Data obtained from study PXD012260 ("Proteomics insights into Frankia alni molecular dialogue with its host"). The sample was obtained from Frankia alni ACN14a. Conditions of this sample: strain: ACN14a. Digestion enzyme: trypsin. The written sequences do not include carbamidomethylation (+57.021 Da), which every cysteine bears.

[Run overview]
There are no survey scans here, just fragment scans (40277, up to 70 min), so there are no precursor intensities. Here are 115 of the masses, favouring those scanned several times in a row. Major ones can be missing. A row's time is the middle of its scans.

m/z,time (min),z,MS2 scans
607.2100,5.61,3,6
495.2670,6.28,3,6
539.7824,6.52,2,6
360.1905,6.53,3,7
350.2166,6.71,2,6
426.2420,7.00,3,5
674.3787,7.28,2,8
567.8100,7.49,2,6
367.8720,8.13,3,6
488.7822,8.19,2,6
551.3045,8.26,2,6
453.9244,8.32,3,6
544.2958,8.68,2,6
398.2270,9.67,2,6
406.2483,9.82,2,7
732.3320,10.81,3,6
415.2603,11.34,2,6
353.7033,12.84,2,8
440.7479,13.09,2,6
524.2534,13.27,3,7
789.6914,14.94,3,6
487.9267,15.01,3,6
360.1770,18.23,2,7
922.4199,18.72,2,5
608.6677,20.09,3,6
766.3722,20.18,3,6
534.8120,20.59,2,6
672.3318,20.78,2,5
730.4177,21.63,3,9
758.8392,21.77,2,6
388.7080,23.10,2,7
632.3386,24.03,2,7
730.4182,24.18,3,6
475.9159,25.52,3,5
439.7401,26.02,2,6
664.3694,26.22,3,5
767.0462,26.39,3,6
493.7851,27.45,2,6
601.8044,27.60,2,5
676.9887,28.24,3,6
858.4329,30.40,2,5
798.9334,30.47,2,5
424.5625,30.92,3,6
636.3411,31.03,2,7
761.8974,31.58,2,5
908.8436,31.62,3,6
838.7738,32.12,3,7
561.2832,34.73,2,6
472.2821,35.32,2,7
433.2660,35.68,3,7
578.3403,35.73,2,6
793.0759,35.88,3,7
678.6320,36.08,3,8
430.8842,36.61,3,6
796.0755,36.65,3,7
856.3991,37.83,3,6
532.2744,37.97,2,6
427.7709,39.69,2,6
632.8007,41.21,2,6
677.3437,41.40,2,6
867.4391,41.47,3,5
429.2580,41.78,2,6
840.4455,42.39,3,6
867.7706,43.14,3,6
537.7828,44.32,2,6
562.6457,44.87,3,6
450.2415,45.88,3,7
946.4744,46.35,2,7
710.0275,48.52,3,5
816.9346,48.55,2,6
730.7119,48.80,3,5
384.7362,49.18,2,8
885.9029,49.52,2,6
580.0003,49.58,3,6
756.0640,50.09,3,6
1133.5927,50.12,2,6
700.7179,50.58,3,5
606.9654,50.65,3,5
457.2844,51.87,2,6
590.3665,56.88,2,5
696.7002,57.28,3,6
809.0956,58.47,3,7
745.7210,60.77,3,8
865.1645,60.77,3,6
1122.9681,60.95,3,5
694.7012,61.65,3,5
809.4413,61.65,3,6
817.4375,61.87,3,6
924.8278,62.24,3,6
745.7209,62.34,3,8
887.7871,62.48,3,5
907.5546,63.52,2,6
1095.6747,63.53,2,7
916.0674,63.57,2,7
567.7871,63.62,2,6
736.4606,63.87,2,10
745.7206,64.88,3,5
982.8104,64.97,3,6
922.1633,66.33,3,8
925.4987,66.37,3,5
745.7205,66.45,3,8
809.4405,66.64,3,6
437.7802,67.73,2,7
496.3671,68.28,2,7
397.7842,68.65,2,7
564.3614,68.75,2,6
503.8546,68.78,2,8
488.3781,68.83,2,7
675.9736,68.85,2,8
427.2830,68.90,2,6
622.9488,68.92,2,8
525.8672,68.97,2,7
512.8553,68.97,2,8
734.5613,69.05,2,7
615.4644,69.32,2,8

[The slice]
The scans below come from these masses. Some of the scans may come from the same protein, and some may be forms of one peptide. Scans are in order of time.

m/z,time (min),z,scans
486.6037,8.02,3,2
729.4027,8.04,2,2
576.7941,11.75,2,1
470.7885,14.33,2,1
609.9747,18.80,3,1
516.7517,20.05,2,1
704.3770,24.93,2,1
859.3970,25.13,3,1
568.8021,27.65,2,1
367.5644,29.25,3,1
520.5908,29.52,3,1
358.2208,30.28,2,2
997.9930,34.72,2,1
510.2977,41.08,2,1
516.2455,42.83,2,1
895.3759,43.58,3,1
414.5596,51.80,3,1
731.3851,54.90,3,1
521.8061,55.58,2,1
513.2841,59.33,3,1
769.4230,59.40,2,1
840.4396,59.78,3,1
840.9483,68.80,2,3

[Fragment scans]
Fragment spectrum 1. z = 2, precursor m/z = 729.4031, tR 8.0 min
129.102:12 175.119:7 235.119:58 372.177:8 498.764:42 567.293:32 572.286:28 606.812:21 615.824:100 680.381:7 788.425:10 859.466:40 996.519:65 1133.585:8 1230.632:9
Assignments: 175.12 (y1 +R), 788.43 (y7), 859.47 (y8 +A), 996.52 (y9 +H), 498.76 (y9 2+), 1133.59 (y10 +H), 567.29 (y10 2+), 1230.63 (y11 +P), 615.82 (y11 2+), 606.81 (y11-H2O 2+), 235.12 (int. PH), 372.18 (int. PHH)
Putative peptide: VKPHHATEQALAR (confidence 0.99)
Source protein: DUF3616 domain-containing protein (FRAAL2348, Q0RN92)

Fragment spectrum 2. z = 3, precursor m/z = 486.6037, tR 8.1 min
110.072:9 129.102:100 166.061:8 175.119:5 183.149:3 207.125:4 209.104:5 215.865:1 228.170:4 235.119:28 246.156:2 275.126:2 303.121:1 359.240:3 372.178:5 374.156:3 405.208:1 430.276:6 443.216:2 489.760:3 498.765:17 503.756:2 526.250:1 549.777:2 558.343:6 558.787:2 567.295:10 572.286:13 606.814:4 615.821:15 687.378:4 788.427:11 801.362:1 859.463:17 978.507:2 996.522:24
Same neutral mass as scan 1, in a different charge state and at about the same time. Recurring here: that scan's y1, y7, y8, y9, y9 2+, y10 2+ and y11 2+.
Assignments: 175.12 (y1 +R), 246.16 (y2 +A), 359.24 (y3 +L), 430.28 (y4 +A), 687.38 (y6 +EQ), 788.43 (y7 +T), 859.46 (y8 +A), 996.52 (y9 +H), 498.77 (y9 2+), 567.30 (y10 2+ +H), 615.82 (y11 2+ +P), 228.17 (b2 +VK), 978.51 (y9-H2O), 489.76 (y9-H2O 2+), 606.81 (y11-H2O 2+), 207.13 (int. PH-CO), 209.10 (int. HA), 235.12 (int. PH), 275.13 (int. HH), 372.18 (int. PHH), 443.22 (int. PHHA), 110.07 (Imm-H)
Putative peptide: VKPHHATEQALAR (confidence 0.99)
Source protein: DUF3616 domain-containing protein (FRAAL2348, Q0RN92)

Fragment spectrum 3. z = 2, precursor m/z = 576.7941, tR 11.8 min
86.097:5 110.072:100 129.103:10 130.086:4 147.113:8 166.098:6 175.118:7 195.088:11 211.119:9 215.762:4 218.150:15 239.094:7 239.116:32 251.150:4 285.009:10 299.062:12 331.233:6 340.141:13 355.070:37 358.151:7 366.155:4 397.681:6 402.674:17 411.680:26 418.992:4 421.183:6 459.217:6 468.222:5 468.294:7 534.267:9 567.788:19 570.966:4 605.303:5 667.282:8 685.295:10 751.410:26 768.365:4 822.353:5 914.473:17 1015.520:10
Assignments: 147.11 (y1 +K), 218.15 (y2 +A), 331.23 (y3 +L), 468.29 (y4 +H), 751.41 (y7 +PGE), 914.47 (y8 +Y), 1015.52 (y9 +T), 239.12 (b2 +HT), 685.30 (b6), 822.35 (b7 +H), 411.68 (b7 2+), 468.22 (b8 2+ +L), 129.10 (y1-H2O), 130.09 (y1-NH3), 667.28 (b6-H2O), 402.67 (b7-H2O 2+), 459.22 (b8-H2O 2+), 211.12 (a2), 567.79 (precursor-H2O 2+), 251.15 (int. HL), 421.18 (int. PGEH), 534.27 (int. PGEHL), 605.30 (int. PGEHLA), 86.10 (Imm-L/I), 110.07 (Imm-H)
Putative peptide: HTYPGEHLAK (confidence 0.99)
Source protein: Methyltransferase type 11 domain-containing protein (FRAAL1250, Q0RRA9)

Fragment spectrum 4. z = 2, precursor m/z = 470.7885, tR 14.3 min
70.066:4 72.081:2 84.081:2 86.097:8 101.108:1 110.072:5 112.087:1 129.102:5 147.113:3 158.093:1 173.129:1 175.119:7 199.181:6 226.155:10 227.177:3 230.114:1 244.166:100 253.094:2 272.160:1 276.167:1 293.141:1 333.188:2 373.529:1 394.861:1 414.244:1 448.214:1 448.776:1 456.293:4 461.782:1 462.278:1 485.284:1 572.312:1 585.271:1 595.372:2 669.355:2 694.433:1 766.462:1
Assignments: 147.11 (y1 +K), 244.17 (y2 +P), 414.24 (y7 2+), 227.18 (b2 +IL), 129.10 (y1-H2O), 226.16 (y2-H2O), 199.18 (a2), 461.78 (precursor-H2O 2+), 462.28 (precursor-NH3 2+), 70.07 (Imm-P), 84.08 (Imm-K-NH3), 86.10 (Imm-L/I), 101.11 (Imm-K)
Putative peptide: ILDELLPK (confidence 0.90)
Source protein: Transposase (FRAAL4456, Q0RHD1)

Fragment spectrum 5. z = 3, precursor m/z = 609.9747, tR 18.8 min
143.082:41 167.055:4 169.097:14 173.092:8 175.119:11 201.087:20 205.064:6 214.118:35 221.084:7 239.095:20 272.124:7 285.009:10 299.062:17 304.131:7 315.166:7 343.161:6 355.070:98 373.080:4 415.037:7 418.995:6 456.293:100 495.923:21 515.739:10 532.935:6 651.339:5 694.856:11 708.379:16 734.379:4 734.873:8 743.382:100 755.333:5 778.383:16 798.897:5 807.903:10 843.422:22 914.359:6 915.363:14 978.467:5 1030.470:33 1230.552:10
Assignments: 175.12 (y1 +R), 456.29 (y4 +PAL), 843.42 (y16 2+), 143.08 (b2 +AA), 272.12 (b3 +E)
Putative peptide: AAEEAVALSATQDDPALR (confidence 0.50)
Source protein: LuxR-family transcriptional regulator (FRAAL3011, Q0RLE9), if the peptide is right

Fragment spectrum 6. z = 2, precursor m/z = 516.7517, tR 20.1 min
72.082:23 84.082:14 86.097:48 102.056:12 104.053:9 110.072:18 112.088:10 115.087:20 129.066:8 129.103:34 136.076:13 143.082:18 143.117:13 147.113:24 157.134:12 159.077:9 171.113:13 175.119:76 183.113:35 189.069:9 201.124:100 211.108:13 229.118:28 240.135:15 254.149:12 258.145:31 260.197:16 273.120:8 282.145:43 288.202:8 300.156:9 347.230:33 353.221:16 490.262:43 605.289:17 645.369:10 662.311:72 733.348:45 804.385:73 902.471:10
Assignments: 175.12 (y1 +R), 490.26 (y4 +SLD), 605.29 (y5 +D), 662.31 (y6 +G), 733.35 (y7 +A), 804.39 (y8 +A), 229.12 (b2 +EV), 300.16 (b3 +A), 273.12 (y2-NH3), 211.11 (b2-H2O), 282.15 (b3-H2O), 102.06 (a1), 201.12 (a2), 115.09 (int. AA-CO), 129.07 (int. AG), 143.08 (int. AA), 143.12 (int. VA-CO), 171.11 (int. VA), 72.08 (Imm-V), 86.10 (Imm-L/I), 112.09 (Imm-R-NH3)
Putative peptide: EVAAGDSLDR (confidence 0.99)
Source protein: Penicillin-binding transpeptidase (Partial match) (FRAAL1281, Q0RR79)

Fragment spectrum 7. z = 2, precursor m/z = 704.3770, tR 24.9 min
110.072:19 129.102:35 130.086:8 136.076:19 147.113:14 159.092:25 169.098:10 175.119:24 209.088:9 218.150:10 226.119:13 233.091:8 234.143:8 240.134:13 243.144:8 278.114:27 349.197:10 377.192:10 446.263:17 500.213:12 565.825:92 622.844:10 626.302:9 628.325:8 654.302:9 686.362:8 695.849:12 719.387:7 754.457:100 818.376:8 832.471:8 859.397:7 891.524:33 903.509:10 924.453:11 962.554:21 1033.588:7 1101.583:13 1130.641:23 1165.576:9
Assignments: 175.12 (y1 +R), 754.46 (y7), 891.52 (y8 +H), 446.26 (y8 2+), 962.55 (y9 +A), 1033.59 (y10 +A), 1130.64 (y11 +P), 565.83 (y11 2+), 622.84 (y12 2+ +N), 278.11 (b2 +YN), 654.30 (b6), 500.21 (b5-NH3), 626.30 (a6), 169.10 (int. PA), 226.12 (int. PQ), 240.13 (int. PAA), 377.19 (int. PAAH), 110.07 (Imm-H), 136.08 (Imm-Y)
Putative peptide: YNPAAHPQAALVR (confidence 0.99)
Source protein: Penicillin-binding transpeptidase (Partial match) (FRAAL1281, Q0RR79)

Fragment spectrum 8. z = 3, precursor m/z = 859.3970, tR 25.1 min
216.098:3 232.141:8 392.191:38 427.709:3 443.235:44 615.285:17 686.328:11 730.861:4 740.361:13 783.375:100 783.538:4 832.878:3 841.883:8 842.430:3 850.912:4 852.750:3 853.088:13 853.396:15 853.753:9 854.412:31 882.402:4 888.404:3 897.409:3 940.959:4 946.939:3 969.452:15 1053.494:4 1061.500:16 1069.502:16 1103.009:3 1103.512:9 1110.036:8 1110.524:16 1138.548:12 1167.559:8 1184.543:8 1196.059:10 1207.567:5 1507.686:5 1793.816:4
Assignments: 232.14 (y2 +GR), 443.24 (y5 +GPG), 615.29 (y7 +GD), 686.33 (y8 +A), 783.38 (y9 +P), 392.19 (y9 2+), 854.41 (y10 +A), 427.71 (y10 2+), 1069.50 (y12 +SQ), 1184.54 (y13 +D), 940.96 (y20 2+), 969.45 (y21 2+ +G), 1061.50 (y23 2+ +PS), 1110.04 (y24 2+ +P), 1138.55 (y25 2+ +G), 1196.06 (y26 2+ +D), 1507.69 (b16), 1793.82 (b19 +SQA), 897.41 (b19 2+), 888.40 (b19-H2O 2+), 853.40 (precursor-H2O 3+), 216.10 (int. SQ)
Putative peptide: GQDGPPSGPGRGDTLDSQAPAGDGPGGR (confidence 0.99)
Source protein: Penicillin-binding transpeptidase (Partial match) (FRAAL1281, Q0RR79)

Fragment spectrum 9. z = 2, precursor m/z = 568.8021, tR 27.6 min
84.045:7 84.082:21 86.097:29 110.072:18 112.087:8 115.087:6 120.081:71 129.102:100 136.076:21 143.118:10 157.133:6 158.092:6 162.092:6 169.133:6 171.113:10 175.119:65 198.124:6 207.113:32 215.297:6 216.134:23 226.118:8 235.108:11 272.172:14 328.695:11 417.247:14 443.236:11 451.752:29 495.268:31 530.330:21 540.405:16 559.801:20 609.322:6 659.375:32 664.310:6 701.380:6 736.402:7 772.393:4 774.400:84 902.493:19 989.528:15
Assignments: 175.12 (y1 +R), 417.25 (y3 +LE), 530.33 (y4 +I), 659.38 (y5 +E), 774.40 (y6 +D), 902.49 (y7 +K), 451.75 (y7 2+), 989.53 (y8 +S), 495.27 (y8 2+), 235.11 (b2 +FS), 158.09 (y1-NH3), 443.24 (y7-NH3 2+), 207.11 (a2), 559.80 (precursor-H2O 2+), 198.12 (int. SK-H2O), 216.13 (int. SK), 84.05 (Imm-E-H2O), 84.08 (Imm-K-NH3), 86.10 (Imm-L/I), 112.09 (Imm-R-NH3), 120.08 (Imm-F)
Putative peptide: FSKDEILER (confidence 0.99)
Source protein: Penicillin-binding transpeptidase (Partial match) (FRAAL1281, Q0RR79)

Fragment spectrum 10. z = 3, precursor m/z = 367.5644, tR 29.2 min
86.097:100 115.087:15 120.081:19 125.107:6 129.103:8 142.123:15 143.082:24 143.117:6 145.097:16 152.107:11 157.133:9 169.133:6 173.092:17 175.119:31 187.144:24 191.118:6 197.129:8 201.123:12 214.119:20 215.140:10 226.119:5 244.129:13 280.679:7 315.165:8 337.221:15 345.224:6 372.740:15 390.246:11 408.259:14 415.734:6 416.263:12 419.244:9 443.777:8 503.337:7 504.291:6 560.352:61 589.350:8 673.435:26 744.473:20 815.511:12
Assignments: 175.12 (y1 +R), 390.25 (y3 +SK), 560.35 (y5 +GL), 280.68 (y5 2+), 673.44 (y6 +L), 337.22 (y6 2+), 744.47 (y7 +A), 372.74 (y7 2+), 815.51 (y8 +A), 408.26 (y8 2+), 443.78 (y9 2+ +A), 215.14 (b2 +LT), 197.13 (b2-H2O), 187.14 (a2), 115.09 (int. AA-CO), 143.08 (int. AA), 145.10 (int. TA-CO), 173.09 (int. TA), 201.12 (int. LS), 214.12 (int. AAA), 226.12 (int. TAA-H2O), 244.13 (int. TAA), 315.17 (int. TAAA), 86.10 (Imm-L/I)
Putative peptide: LTAAALGLSKR (confidence 0.99)
Source protein: DUF3616 domain-containing protein (FRAAL2348, Q0RN92)

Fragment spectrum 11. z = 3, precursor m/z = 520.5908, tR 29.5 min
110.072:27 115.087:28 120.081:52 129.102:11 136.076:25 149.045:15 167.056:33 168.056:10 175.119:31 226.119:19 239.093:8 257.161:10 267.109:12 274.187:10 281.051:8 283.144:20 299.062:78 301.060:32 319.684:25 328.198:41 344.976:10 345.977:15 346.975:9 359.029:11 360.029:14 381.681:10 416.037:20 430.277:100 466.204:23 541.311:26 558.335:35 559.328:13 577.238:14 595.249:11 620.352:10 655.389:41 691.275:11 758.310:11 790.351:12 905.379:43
Assignments: 175.12 (y1 +R), 274.19 (y2 +V), 430.28 (y4 +GV), 558.34 (y5 +Q), 655.39 (y6 +P), 328.20 (y6 2+), 577.24 (b4), 790.35 (b7 +GGV), 905.38 (b8 +D), 257.16 (y2-NH3), 541.31 (y5-NH3), 319.68 (y6-NH3 2+), 283.14 (a2), 226.12 (int. PQ), 267.11 (int. EH), 110.07 (Imm-H), 120.08 (Imm-F), 136.08 (Imm-Y)
Putative peptide: FYEHGGVDPQGVVR (confidence 0.99)
Source protein: Penicillin-binding transpeptidase (Partial match) (FRAAL1281, Q0RR79)

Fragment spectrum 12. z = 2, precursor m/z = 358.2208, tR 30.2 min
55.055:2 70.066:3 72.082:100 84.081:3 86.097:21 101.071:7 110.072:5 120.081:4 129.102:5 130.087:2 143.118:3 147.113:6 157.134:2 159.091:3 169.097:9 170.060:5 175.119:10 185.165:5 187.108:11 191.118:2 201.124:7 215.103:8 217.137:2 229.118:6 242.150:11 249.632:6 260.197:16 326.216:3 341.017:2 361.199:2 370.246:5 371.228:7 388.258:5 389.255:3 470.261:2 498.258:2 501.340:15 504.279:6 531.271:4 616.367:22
Assignments: 147.11 (y1 +K), 616.37 (y6), 229.12 (b2 +VE), 129.10 (y1-H2O), 130.09 (y1-NH3), 187.11 (y2-NH3), 201.12 (a2), 72.08 (Imm-V), 84.08 (Imm-K-NH3), 86.10 (Imm-L/I)
Putative peptide: VEIVAGK (confidence 0.75)
Source protein: Alkanal monooxygenase (FMN-linked) (FRAAL3343, Q0RKH1), if the peptide is right

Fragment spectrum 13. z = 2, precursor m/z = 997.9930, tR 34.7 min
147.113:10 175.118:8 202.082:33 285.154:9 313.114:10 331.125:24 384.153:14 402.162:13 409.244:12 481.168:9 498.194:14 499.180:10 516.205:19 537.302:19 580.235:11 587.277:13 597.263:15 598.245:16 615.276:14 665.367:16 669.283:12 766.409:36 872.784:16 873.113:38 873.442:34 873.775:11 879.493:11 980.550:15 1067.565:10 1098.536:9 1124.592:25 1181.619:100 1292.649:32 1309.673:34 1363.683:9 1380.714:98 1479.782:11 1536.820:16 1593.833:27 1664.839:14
Assignments: 147.11 (y1 +K), 409.24 (y3 +YV), 537.30 (y4 +Q), 665.37 (y5 +Q), 766.41 (y6 +T), 879.49 (y7 +L), 980.55 (y8 +T), 1067.57 (y9 +S), 1124.59 (y10 +G), 1181.62 (y11 +G), 1309.67 (y12 +Q), 1380.71 (y13 +A), 1479.78 (y14 +V), 1536.82 (y15 +G), 1593.83 (y16 +G), 202.08 (b2 +NS), 331.13 (b3 +E), 402.16 (b4 +A), 516.21 (b6 +GG), 615.28 (b7 +V), 1292.65 (y12-NH3), 1363.68 (y13-NH3), 313.11 (b3-H2O), 384.15 (b4-H2O), 498.19 (b6-H2O), 499.18 (b6-NH3), 597.26 (b7-H2O), 598.25 (b7-NH3), 669.28 (b8-NH3), 587.28 (a7), 285.15 (int. AGGV)
Putative peptide: NSEAGGVAQGGSTLTQQYVK (confidence 0.99)
Source protein: Penicillin-binding transpeptidase (Partial match) (FRAAL1281, Q0RR79)

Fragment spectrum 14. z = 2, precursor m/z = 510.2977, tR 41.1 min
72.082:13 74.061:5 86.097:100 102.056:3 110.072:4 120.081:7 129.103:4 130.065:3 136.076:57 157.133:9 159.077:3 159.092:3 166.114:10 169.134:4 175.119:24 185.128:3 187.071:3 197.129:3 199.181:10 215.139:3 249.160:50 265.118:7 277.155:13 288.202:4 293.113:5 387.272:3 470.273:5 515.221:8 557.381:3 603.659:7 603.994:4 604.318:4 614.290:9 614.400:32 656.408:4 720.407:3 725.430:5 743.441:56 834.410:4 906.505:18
Assignments: 175.12 (y1 +R), 288.20 (y2 +I), 387.27 (y3 +V), 557.38 (y5 +GL), 614.40 (y6 +G), 743.44 (y7 +E), 906.51 (y8 +Y), 277.16 (b2 +IY), 725.43 (y7-H2O), 249.16 (a2), 159.08 (int. EG-CO), 187.07 (int. EG), 265.12 (int. YE-CO), 293.11 (int. YE), 72.08 (Imm-V), 86.10 (Imm-L/I), 102.06 (Imm-E), 136.08 (Imm-Y)
Putative peptide: IYEGGLVIR (confidence 0.99)
Source protein: Penicillin-binding transpeptidase (Partial match) (FRAAL1281, Q0RR79)

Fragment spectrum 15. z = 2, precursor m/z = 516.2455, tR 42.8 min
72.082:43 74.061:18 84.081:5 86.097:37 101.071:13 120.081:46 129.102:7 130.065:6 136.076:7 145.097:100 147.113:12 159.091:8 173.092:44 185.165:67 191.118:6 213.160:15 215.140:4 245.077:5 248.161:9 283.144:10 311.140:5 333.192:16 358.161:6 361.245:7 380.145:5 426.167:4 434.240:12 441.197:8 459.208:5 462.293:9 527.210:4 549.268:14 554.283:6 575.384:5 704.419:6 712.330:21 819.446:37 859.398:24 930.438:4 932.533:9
Assignments: 147.11 (y1 +K), 333.19 (y2 +W), 434.24 (y3 +T), 549.27 (y4 +D), 712.33 (y5 +Y), 859.40 (y6 +F), 930.44 (y7 +A), 173.09 (b2 +TA), 129.10 (y1-H2O), 74.06 (a1), 145.10 (a2), 283.14 (int. FY-CO), 311.14 (int. FY), 380.15 (int. YDT), 426.17 (int. FYD), 527.21 (int. FYDT), 84.08 (Imm-K-NH3), 120.08 (Imm-F), 136.08 (Imm-Y), 159.09 (Imm-W)
Putative peptide: TAFYDTWK (confidence 0.99)
Source protein: N5,N10-methylenetetrahydromethanopterin reductase-related protein (FRAAL4774, Q0RGH2)
Probably mixed in: VLDELTLTK, charge 2, m/z 516.30; its peaks: 213.16 (b2), 248.16 (y2), 361.25 (y3), 462.29 (y4), 704.42 (y6), 819.45 (y7), 932.53 (y8)

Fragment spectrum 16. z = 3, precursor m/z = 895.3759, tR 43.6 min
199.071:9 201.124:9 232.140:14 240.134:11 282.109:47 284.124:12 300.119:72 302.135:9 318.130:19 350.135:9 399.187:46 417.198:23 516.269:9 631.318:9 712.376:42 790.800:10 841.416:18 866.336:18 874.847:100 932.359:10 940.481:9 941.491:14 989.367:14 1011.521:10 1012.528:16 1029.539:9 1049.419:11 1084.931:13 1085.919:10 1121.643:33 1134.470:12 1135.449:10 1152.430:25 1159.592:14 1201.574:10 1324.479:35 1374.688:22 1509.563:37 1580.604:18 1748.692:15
Assignments: -
Putative peptide: no reliable match

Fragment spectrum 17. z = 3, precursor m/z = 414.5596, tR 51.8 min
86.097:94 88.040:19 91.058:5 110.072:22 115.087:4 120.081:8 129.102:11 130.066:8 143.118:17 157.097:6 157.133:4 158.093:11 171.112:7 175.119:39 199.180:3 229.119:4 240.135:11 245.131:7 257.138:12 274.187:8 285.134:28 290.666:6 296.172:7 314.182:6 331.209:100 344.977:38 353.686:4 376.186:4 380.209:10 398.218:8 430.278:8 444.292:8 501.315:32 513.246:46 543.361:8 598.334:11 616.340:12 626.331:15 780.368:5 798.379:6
Assignments: 175.12 (y1 +R), 274.19 (y2 +V), 331.21 (y3 +G), 444.29 (y4 +L), 501.32 (y5 +G), 616.34 (y6 +D), 285.13 (b2 +HF), 398.22 (b3 +L), 513.25 (b4 +D), 626.33 (b5 +L), 798.38 (b7 +DG), 158.09 (y1-NH3), 314.18 (y3-NH3), 598.33 (y6-H2O), 380.21 (b3-H2O), 780.37 (b7-H2O), 257.14 (a2), 129.10 (int. GV-CO), 143.12 (int. GL-CO), 157.10 (int. GV), 171.11 (int. GL), 229.12 (int. LD), 376.19 (int. FLD), 86.10 (Imm-L/I), 88.04 (Imm-D), 110.07 (Imm-H), 120.08 (Imm-F)
Putative peptide: HFLDLDGLGVR (confidence 0.99)
Source protein: DUF3616 domain-containing protein (FRAAL2348, Q0RN92)

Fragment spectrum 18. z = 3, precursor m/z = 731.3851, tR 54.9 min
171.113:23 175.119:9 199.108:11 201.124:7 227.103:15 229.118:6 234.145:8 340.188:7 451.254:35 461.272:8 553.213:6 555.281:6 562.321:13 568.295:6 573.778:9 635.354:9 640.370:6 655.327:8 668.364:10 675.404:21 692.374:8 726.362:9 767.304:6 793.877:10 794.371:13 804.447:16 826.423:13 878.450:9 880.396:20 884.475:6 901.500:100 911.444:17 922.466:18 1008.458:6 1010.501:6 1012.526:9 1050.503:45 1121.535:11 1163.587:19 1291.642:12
Assignments: 234.15 (y2 +SK), 461.27 (y4 +NL), 562.32 (y5 +T), 675.40 (y6 +L), 804.45 (y7 +E), 901.50 (y8 +P), 451.25 (y8 2+), 171.11 (b2 +AV), 635.35 (b6), 692.37 (b7 +G), 878.45 (b8 +W), 1050.50 (b10 +GD), 1163.59 (b11 +L), 1291.64 (b12 +Q), 884.48 (y8-NH3), 1012.53 (y9-NH3), 199.11 (int. PE-CO), 201.12 (int. LS), 227.10 (int. PE), 229.12 (int. LD), 340.19 (int. PEL), 555.28 (int. PELTN), 668.36 (int. PELTNL)
Putative peptide: AVLDVHGWGDLQPELTNLSK (confidence 0.99)
Source protein: N5,N10-methylenetetrahydromethanopterin reductase-related protein (FRAAL4774, Q0RGH2)

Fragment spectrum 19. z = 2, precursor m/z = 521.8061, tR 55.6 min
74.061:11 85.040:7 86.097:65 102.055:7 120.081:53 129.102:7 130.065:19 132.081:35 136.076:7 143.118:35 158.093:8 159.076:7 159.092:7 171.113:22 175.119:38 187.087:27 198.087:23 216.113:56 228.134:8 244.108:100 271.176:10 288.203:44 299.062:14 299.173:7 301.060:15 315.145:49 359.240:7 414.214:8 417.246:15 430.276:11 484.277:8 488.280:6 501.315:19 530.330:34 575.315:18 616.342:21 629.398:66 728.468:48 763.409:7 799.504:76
Assignments: 175.12 (y1 +R), 288.20 (y2 +L), 417.25 (y3 +E), 530.33 (y4 +L), 629.40 (y5 +V), 728.47 (y6 +V), 799.50 (y7 +A), 244.11 (b2 +GW), 315.15 (b3 +A), 414.21 (b4 +V), 158.09 (y1-NH3), 271.18 (y2-NH3), 216.11 (a2), 143.12 (int. AV-CO), 171.11 (int. AV), 86.10 (Imm-L/I), 102.06 (Imm-E), 159.09 (Imm-W)
Putative peptide: GWAVVLELR (confidence 0.99)
Source protein: DUF3616 domain-containing protein (FRAAL2348, Q0RN92)

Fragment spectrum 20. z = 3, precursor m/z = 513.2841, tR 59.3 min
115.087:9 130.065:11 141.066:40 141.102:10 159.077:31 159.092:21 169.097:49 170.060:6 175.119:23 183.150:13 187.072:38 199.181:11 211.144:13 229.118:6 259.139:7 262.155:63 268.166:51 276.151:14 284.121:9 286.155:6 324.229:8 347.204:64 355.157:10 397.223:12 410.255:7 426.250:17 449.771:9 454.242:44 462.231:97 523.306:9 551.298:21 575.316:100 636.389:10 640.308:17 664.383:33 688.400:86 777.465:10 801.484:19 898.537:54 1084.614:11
Assignments: 175.12 (y1 +R), 347.20 (y3 +AT), 462.23 (y4 +D), 575.32 (y5 +L), 688.40 (y6 +L), 801.48 (y7 +L), 898.54 (y8 +P), 449.77 (y8 2+), 1084.61 (y9 +W), 187.07 (b2 +AD), 284.12 (b3 +P), 640.31 (b6 +AVW), 259.14 (y2-NH3), 159.08 (a2), 141.10 (int. PA-CO), 169.10 (int. PA), 183.15 (int. PL-CO), 211.14 (int. PL), 229.12 (int. LD), 268.17 (int. PAV), 286.16 (int. VW), 324.23 (int. PLL), 397.22 (int. WPL), 454.24 (int. PAVW), 551.30 (int. PAVWP), 664.38 (int. PAVWPL), 159.09 (Imm-W)
Putative peptide: ADPAVWPLLLDATR (confidence 0.99)
Source protein: N5,N10-methylenetetrahydromethanopterin reductase-related protein (FRAAL4774, Q0RGH2)

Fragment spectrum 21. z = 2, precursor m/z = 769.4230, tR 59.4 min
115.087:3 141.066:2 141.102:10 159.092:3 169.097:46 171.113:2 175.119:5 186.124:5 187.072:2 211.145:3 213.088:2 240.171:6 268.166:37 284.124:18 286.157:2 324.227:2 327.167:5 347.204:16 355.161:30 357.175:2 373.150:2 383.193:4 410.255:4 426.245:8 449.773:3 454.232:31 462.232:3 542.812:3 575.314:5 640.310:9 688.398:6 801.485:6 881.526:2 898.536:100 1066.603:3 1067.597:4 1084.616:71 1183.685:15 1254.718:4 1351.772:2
Same neutral mass as scan 20, in a different charge state and at about the same time. Recurring here: that scan's y3, y4, y5, y6, y7, y8, y8 2+ and y9.
Assignments: 175.12 (y1 +R), 347.20 (y3 +AT), 462.23 (y4 +D), 575.31 (y5 +L), 688.40 (y6 +L), 801.49 (y7 +L), 898.54 (y8 +P), 449.77 (y8 2+), 1084.62 (y9 +W), 542.81 (y9 2+), 1183.69 (y10 +V), 1254.72 (y11 +A), 1351.77 (y12 +P), 187.07 (b2 +AD), 284.12 (b3 +P), 355.16 (b4 +A), 454.23 (b5 +V), 640.31 (b6 +W), 1066.60 (y9-H2O), 1067.60 (y9-NH3), 327.17 (a4), 141.10 (int. PA-CO), 169.10 (int. PA), 171.11 (int. AV), 211.15 (int. PL), 213.09 (int. DP), 268.17 (int. PAV), 286.16 (int. VW), 324.23 (int. PLL), 383.19 (int. DPAV), 159.09 (Imm-W)
Putative peptide: ADPAVWPLLLDATR (confidence 0.99)
Source protein: N5,N10-methylenetetrahydromethanopterin reductase-related protein (FRAAL4774, Q0RGH2)

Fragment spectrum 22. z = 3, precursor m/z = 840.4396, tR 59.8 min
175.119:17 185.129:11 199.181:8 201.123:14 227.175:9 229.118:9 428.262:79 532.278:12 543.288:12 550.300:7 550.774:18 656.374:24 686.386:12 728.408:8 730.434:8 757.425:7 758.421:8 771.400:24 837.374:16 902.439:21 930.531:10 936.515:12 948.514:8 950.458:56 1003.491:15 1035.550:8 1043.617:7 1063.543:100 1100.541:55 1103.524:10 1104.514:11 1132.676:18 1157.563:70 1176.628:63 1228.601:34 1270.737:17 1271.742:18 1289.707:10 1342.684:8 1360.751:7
Assignments: 175.12 (y1 +R), 428.26 (y4 +GPV), 543.29 (y5 +D), 656.37 (y6 +L), 771.40 (y7 +D), 902.44 (y8 +M), 1003.49 (y9 +T), 1100.54 (y10 +P), 550.77 (y10 2+), 1157.56 (y11 +G), 1228.60 (y12 +A), 229.12 (b2 +DI), 550.30 (b5 +LAH), 837.37 (b8 +GDD), 950.46 (b9 +L), 1063.54 (b10 +L), 532.28 (b10 2+), 1176.63 (b11 +L), 1289.71 (b12 +L), 1360.75 (b13 +A), 201.12 (a2), 1035.55 (a10), 185.13 (int. LA), 199.18 (int. IL-CO), 227.18 (int. IL)
Putative peptide: DILAHGDDLLLLAGPTMDLDGPVR as its M+2 isotope (confidence 0.99)
Source protein: DUF3616 domain-containing protein (FRAAL2348, Q0RN92)

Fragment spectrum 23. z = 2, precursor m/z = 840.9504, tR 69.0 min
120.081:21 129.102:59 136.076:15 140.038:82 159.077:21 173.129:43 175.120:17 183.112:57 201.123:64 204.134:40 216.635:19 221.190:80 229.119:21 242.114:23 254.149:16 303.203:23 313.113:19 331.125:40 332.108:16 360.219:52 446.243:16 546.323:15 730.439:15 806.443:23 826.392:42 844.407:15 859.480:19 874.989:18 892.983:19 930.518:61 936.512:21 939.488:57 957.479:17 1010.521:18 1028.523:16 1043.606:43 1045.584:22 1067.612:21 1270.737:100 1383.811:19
Assignments: -
Putative peptide: none found

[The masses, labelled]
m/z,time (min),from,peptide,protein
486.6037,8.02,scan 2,VKPHHATEQALAR,DUF3616 domain-containing protein (Q0RN92)
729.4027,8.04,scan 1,VKPHHATEQALAR,DUF3616 domain-containing protein (Q0RN92)
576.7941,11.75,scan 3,HTYPGEHLAK,Methyltransferase type 11 domain-containing protein (Q0RRA9)
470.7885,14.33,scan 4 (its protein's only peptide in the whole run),ILDELLPK,Transposase (Q0RHD1) (rests on one peptide)
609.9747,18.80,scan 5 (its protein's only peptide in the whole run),AAEEAVALSATQDDPALR (only a guess),"LuxR-family transcriptional regulator (Q0RLE9), if the peptide is right (rests on one peptide)"
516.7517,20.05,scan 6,EVAAGDSLDR,Penicillin-binding transpeptidase (Partial match) (Q0RR79)
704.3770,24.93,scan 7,YNPAAHPQAALVR,Penicillin-binding transpeptidase (Partial match) (Q0RR79)
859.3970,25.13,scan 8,GQDGPPSGPGRGDTLDSQAPAGDGPGGR,Penicillin-binding transpeptidase (Partial match) (Q0RR79)
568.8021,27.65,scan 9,FSKDEILER,Penicillin-binding transpeptidase (Partial match) (Q0RR79)
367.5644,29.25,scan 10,LTAAALGLSKR,DUF3616 domain-containing protein (Q0RN92)
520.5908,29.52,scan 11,FYEHGGVDPQGVVR,Penicillin-binding transpeptidase (Partial match) (Q0RR79)
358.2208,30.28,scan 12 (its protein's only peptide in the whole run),VEIVAGK (uncertain),"Alkanal monooxygenase (FMN-linked) (Q0RKH1), if the peptide is right (rests on one peptide)"
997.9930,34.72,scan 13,NSEAGGVAQGGSTLTQQYVK,Penicillin-binding transpeptidase (Partial match) (Q0RR79)
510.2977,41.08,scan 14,IYEGGLVIR,Penicillin-binding transpeptidase (Partial match) (Q0RR79)
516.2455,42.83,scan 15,TAFYDTWK,"N5,N10-methylenetetrahydromethanopterin reductase-related protein (Q0RGH2)"
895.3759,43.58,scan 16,unlabelled,-
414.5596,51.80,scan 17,HFLDLDGLGVR,DUF3616 domain-containing protein (Q0RN92)
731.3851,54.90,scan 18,AVLDVHGWGDLQPELTNLSK,"N5,N10-methylenetetrahydromethanopterin reductase-related protein (Q0RGH2)"
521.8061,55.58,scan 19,GWAVVLELR,DUF3616 domain-containing protein (Q0RN92)
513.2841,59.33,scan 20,ADPAVWPLLLDATR,"N5,N10-methylenetetrahydromethanopterin reductase-related protein (Q0RGH2)"
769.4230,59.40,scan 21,ADPAVWPLLLDATR,"N5,N10-methylenetetrahydromethanopterin reductase-related protein (Q0RGH2)"
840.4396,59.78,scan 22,DILAHGDDLLLLAGPTMDLDGPVR as its M+2 isotope,DUF3616 domain-containing protein (Q0RN92)
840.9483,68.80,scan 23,unlabelled,-

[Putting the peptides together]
- Scans 1, 2, 10, 17, 19 and 22: 5 peptides of DUF3616 domain-containing protein (FRAAL2348, Q0RN92). These scans cover residues 118-130, 172-182, 231-239 and 272-306 of its 383 residues.
- Scans 6, 7, 8, 9, 11, 13 and 14: 7 peptides of Penicillin-binding transpeptidase (Partial match) (FRAAL1281, Q0RR79). These scans cover residues 213-240, 348-361, 366-385, 399-408, 423-431, 478-490 and 563-571 of its 1018 residues.
- Scans 15, 18, 20 and 21: 3 peptides of N5,N10-methylenetetrahydromethanopterin reductase-related protein (FRAAL4774, Q0RGH2). These scans cover residues 252-271 and 314-335 of its 335 residues.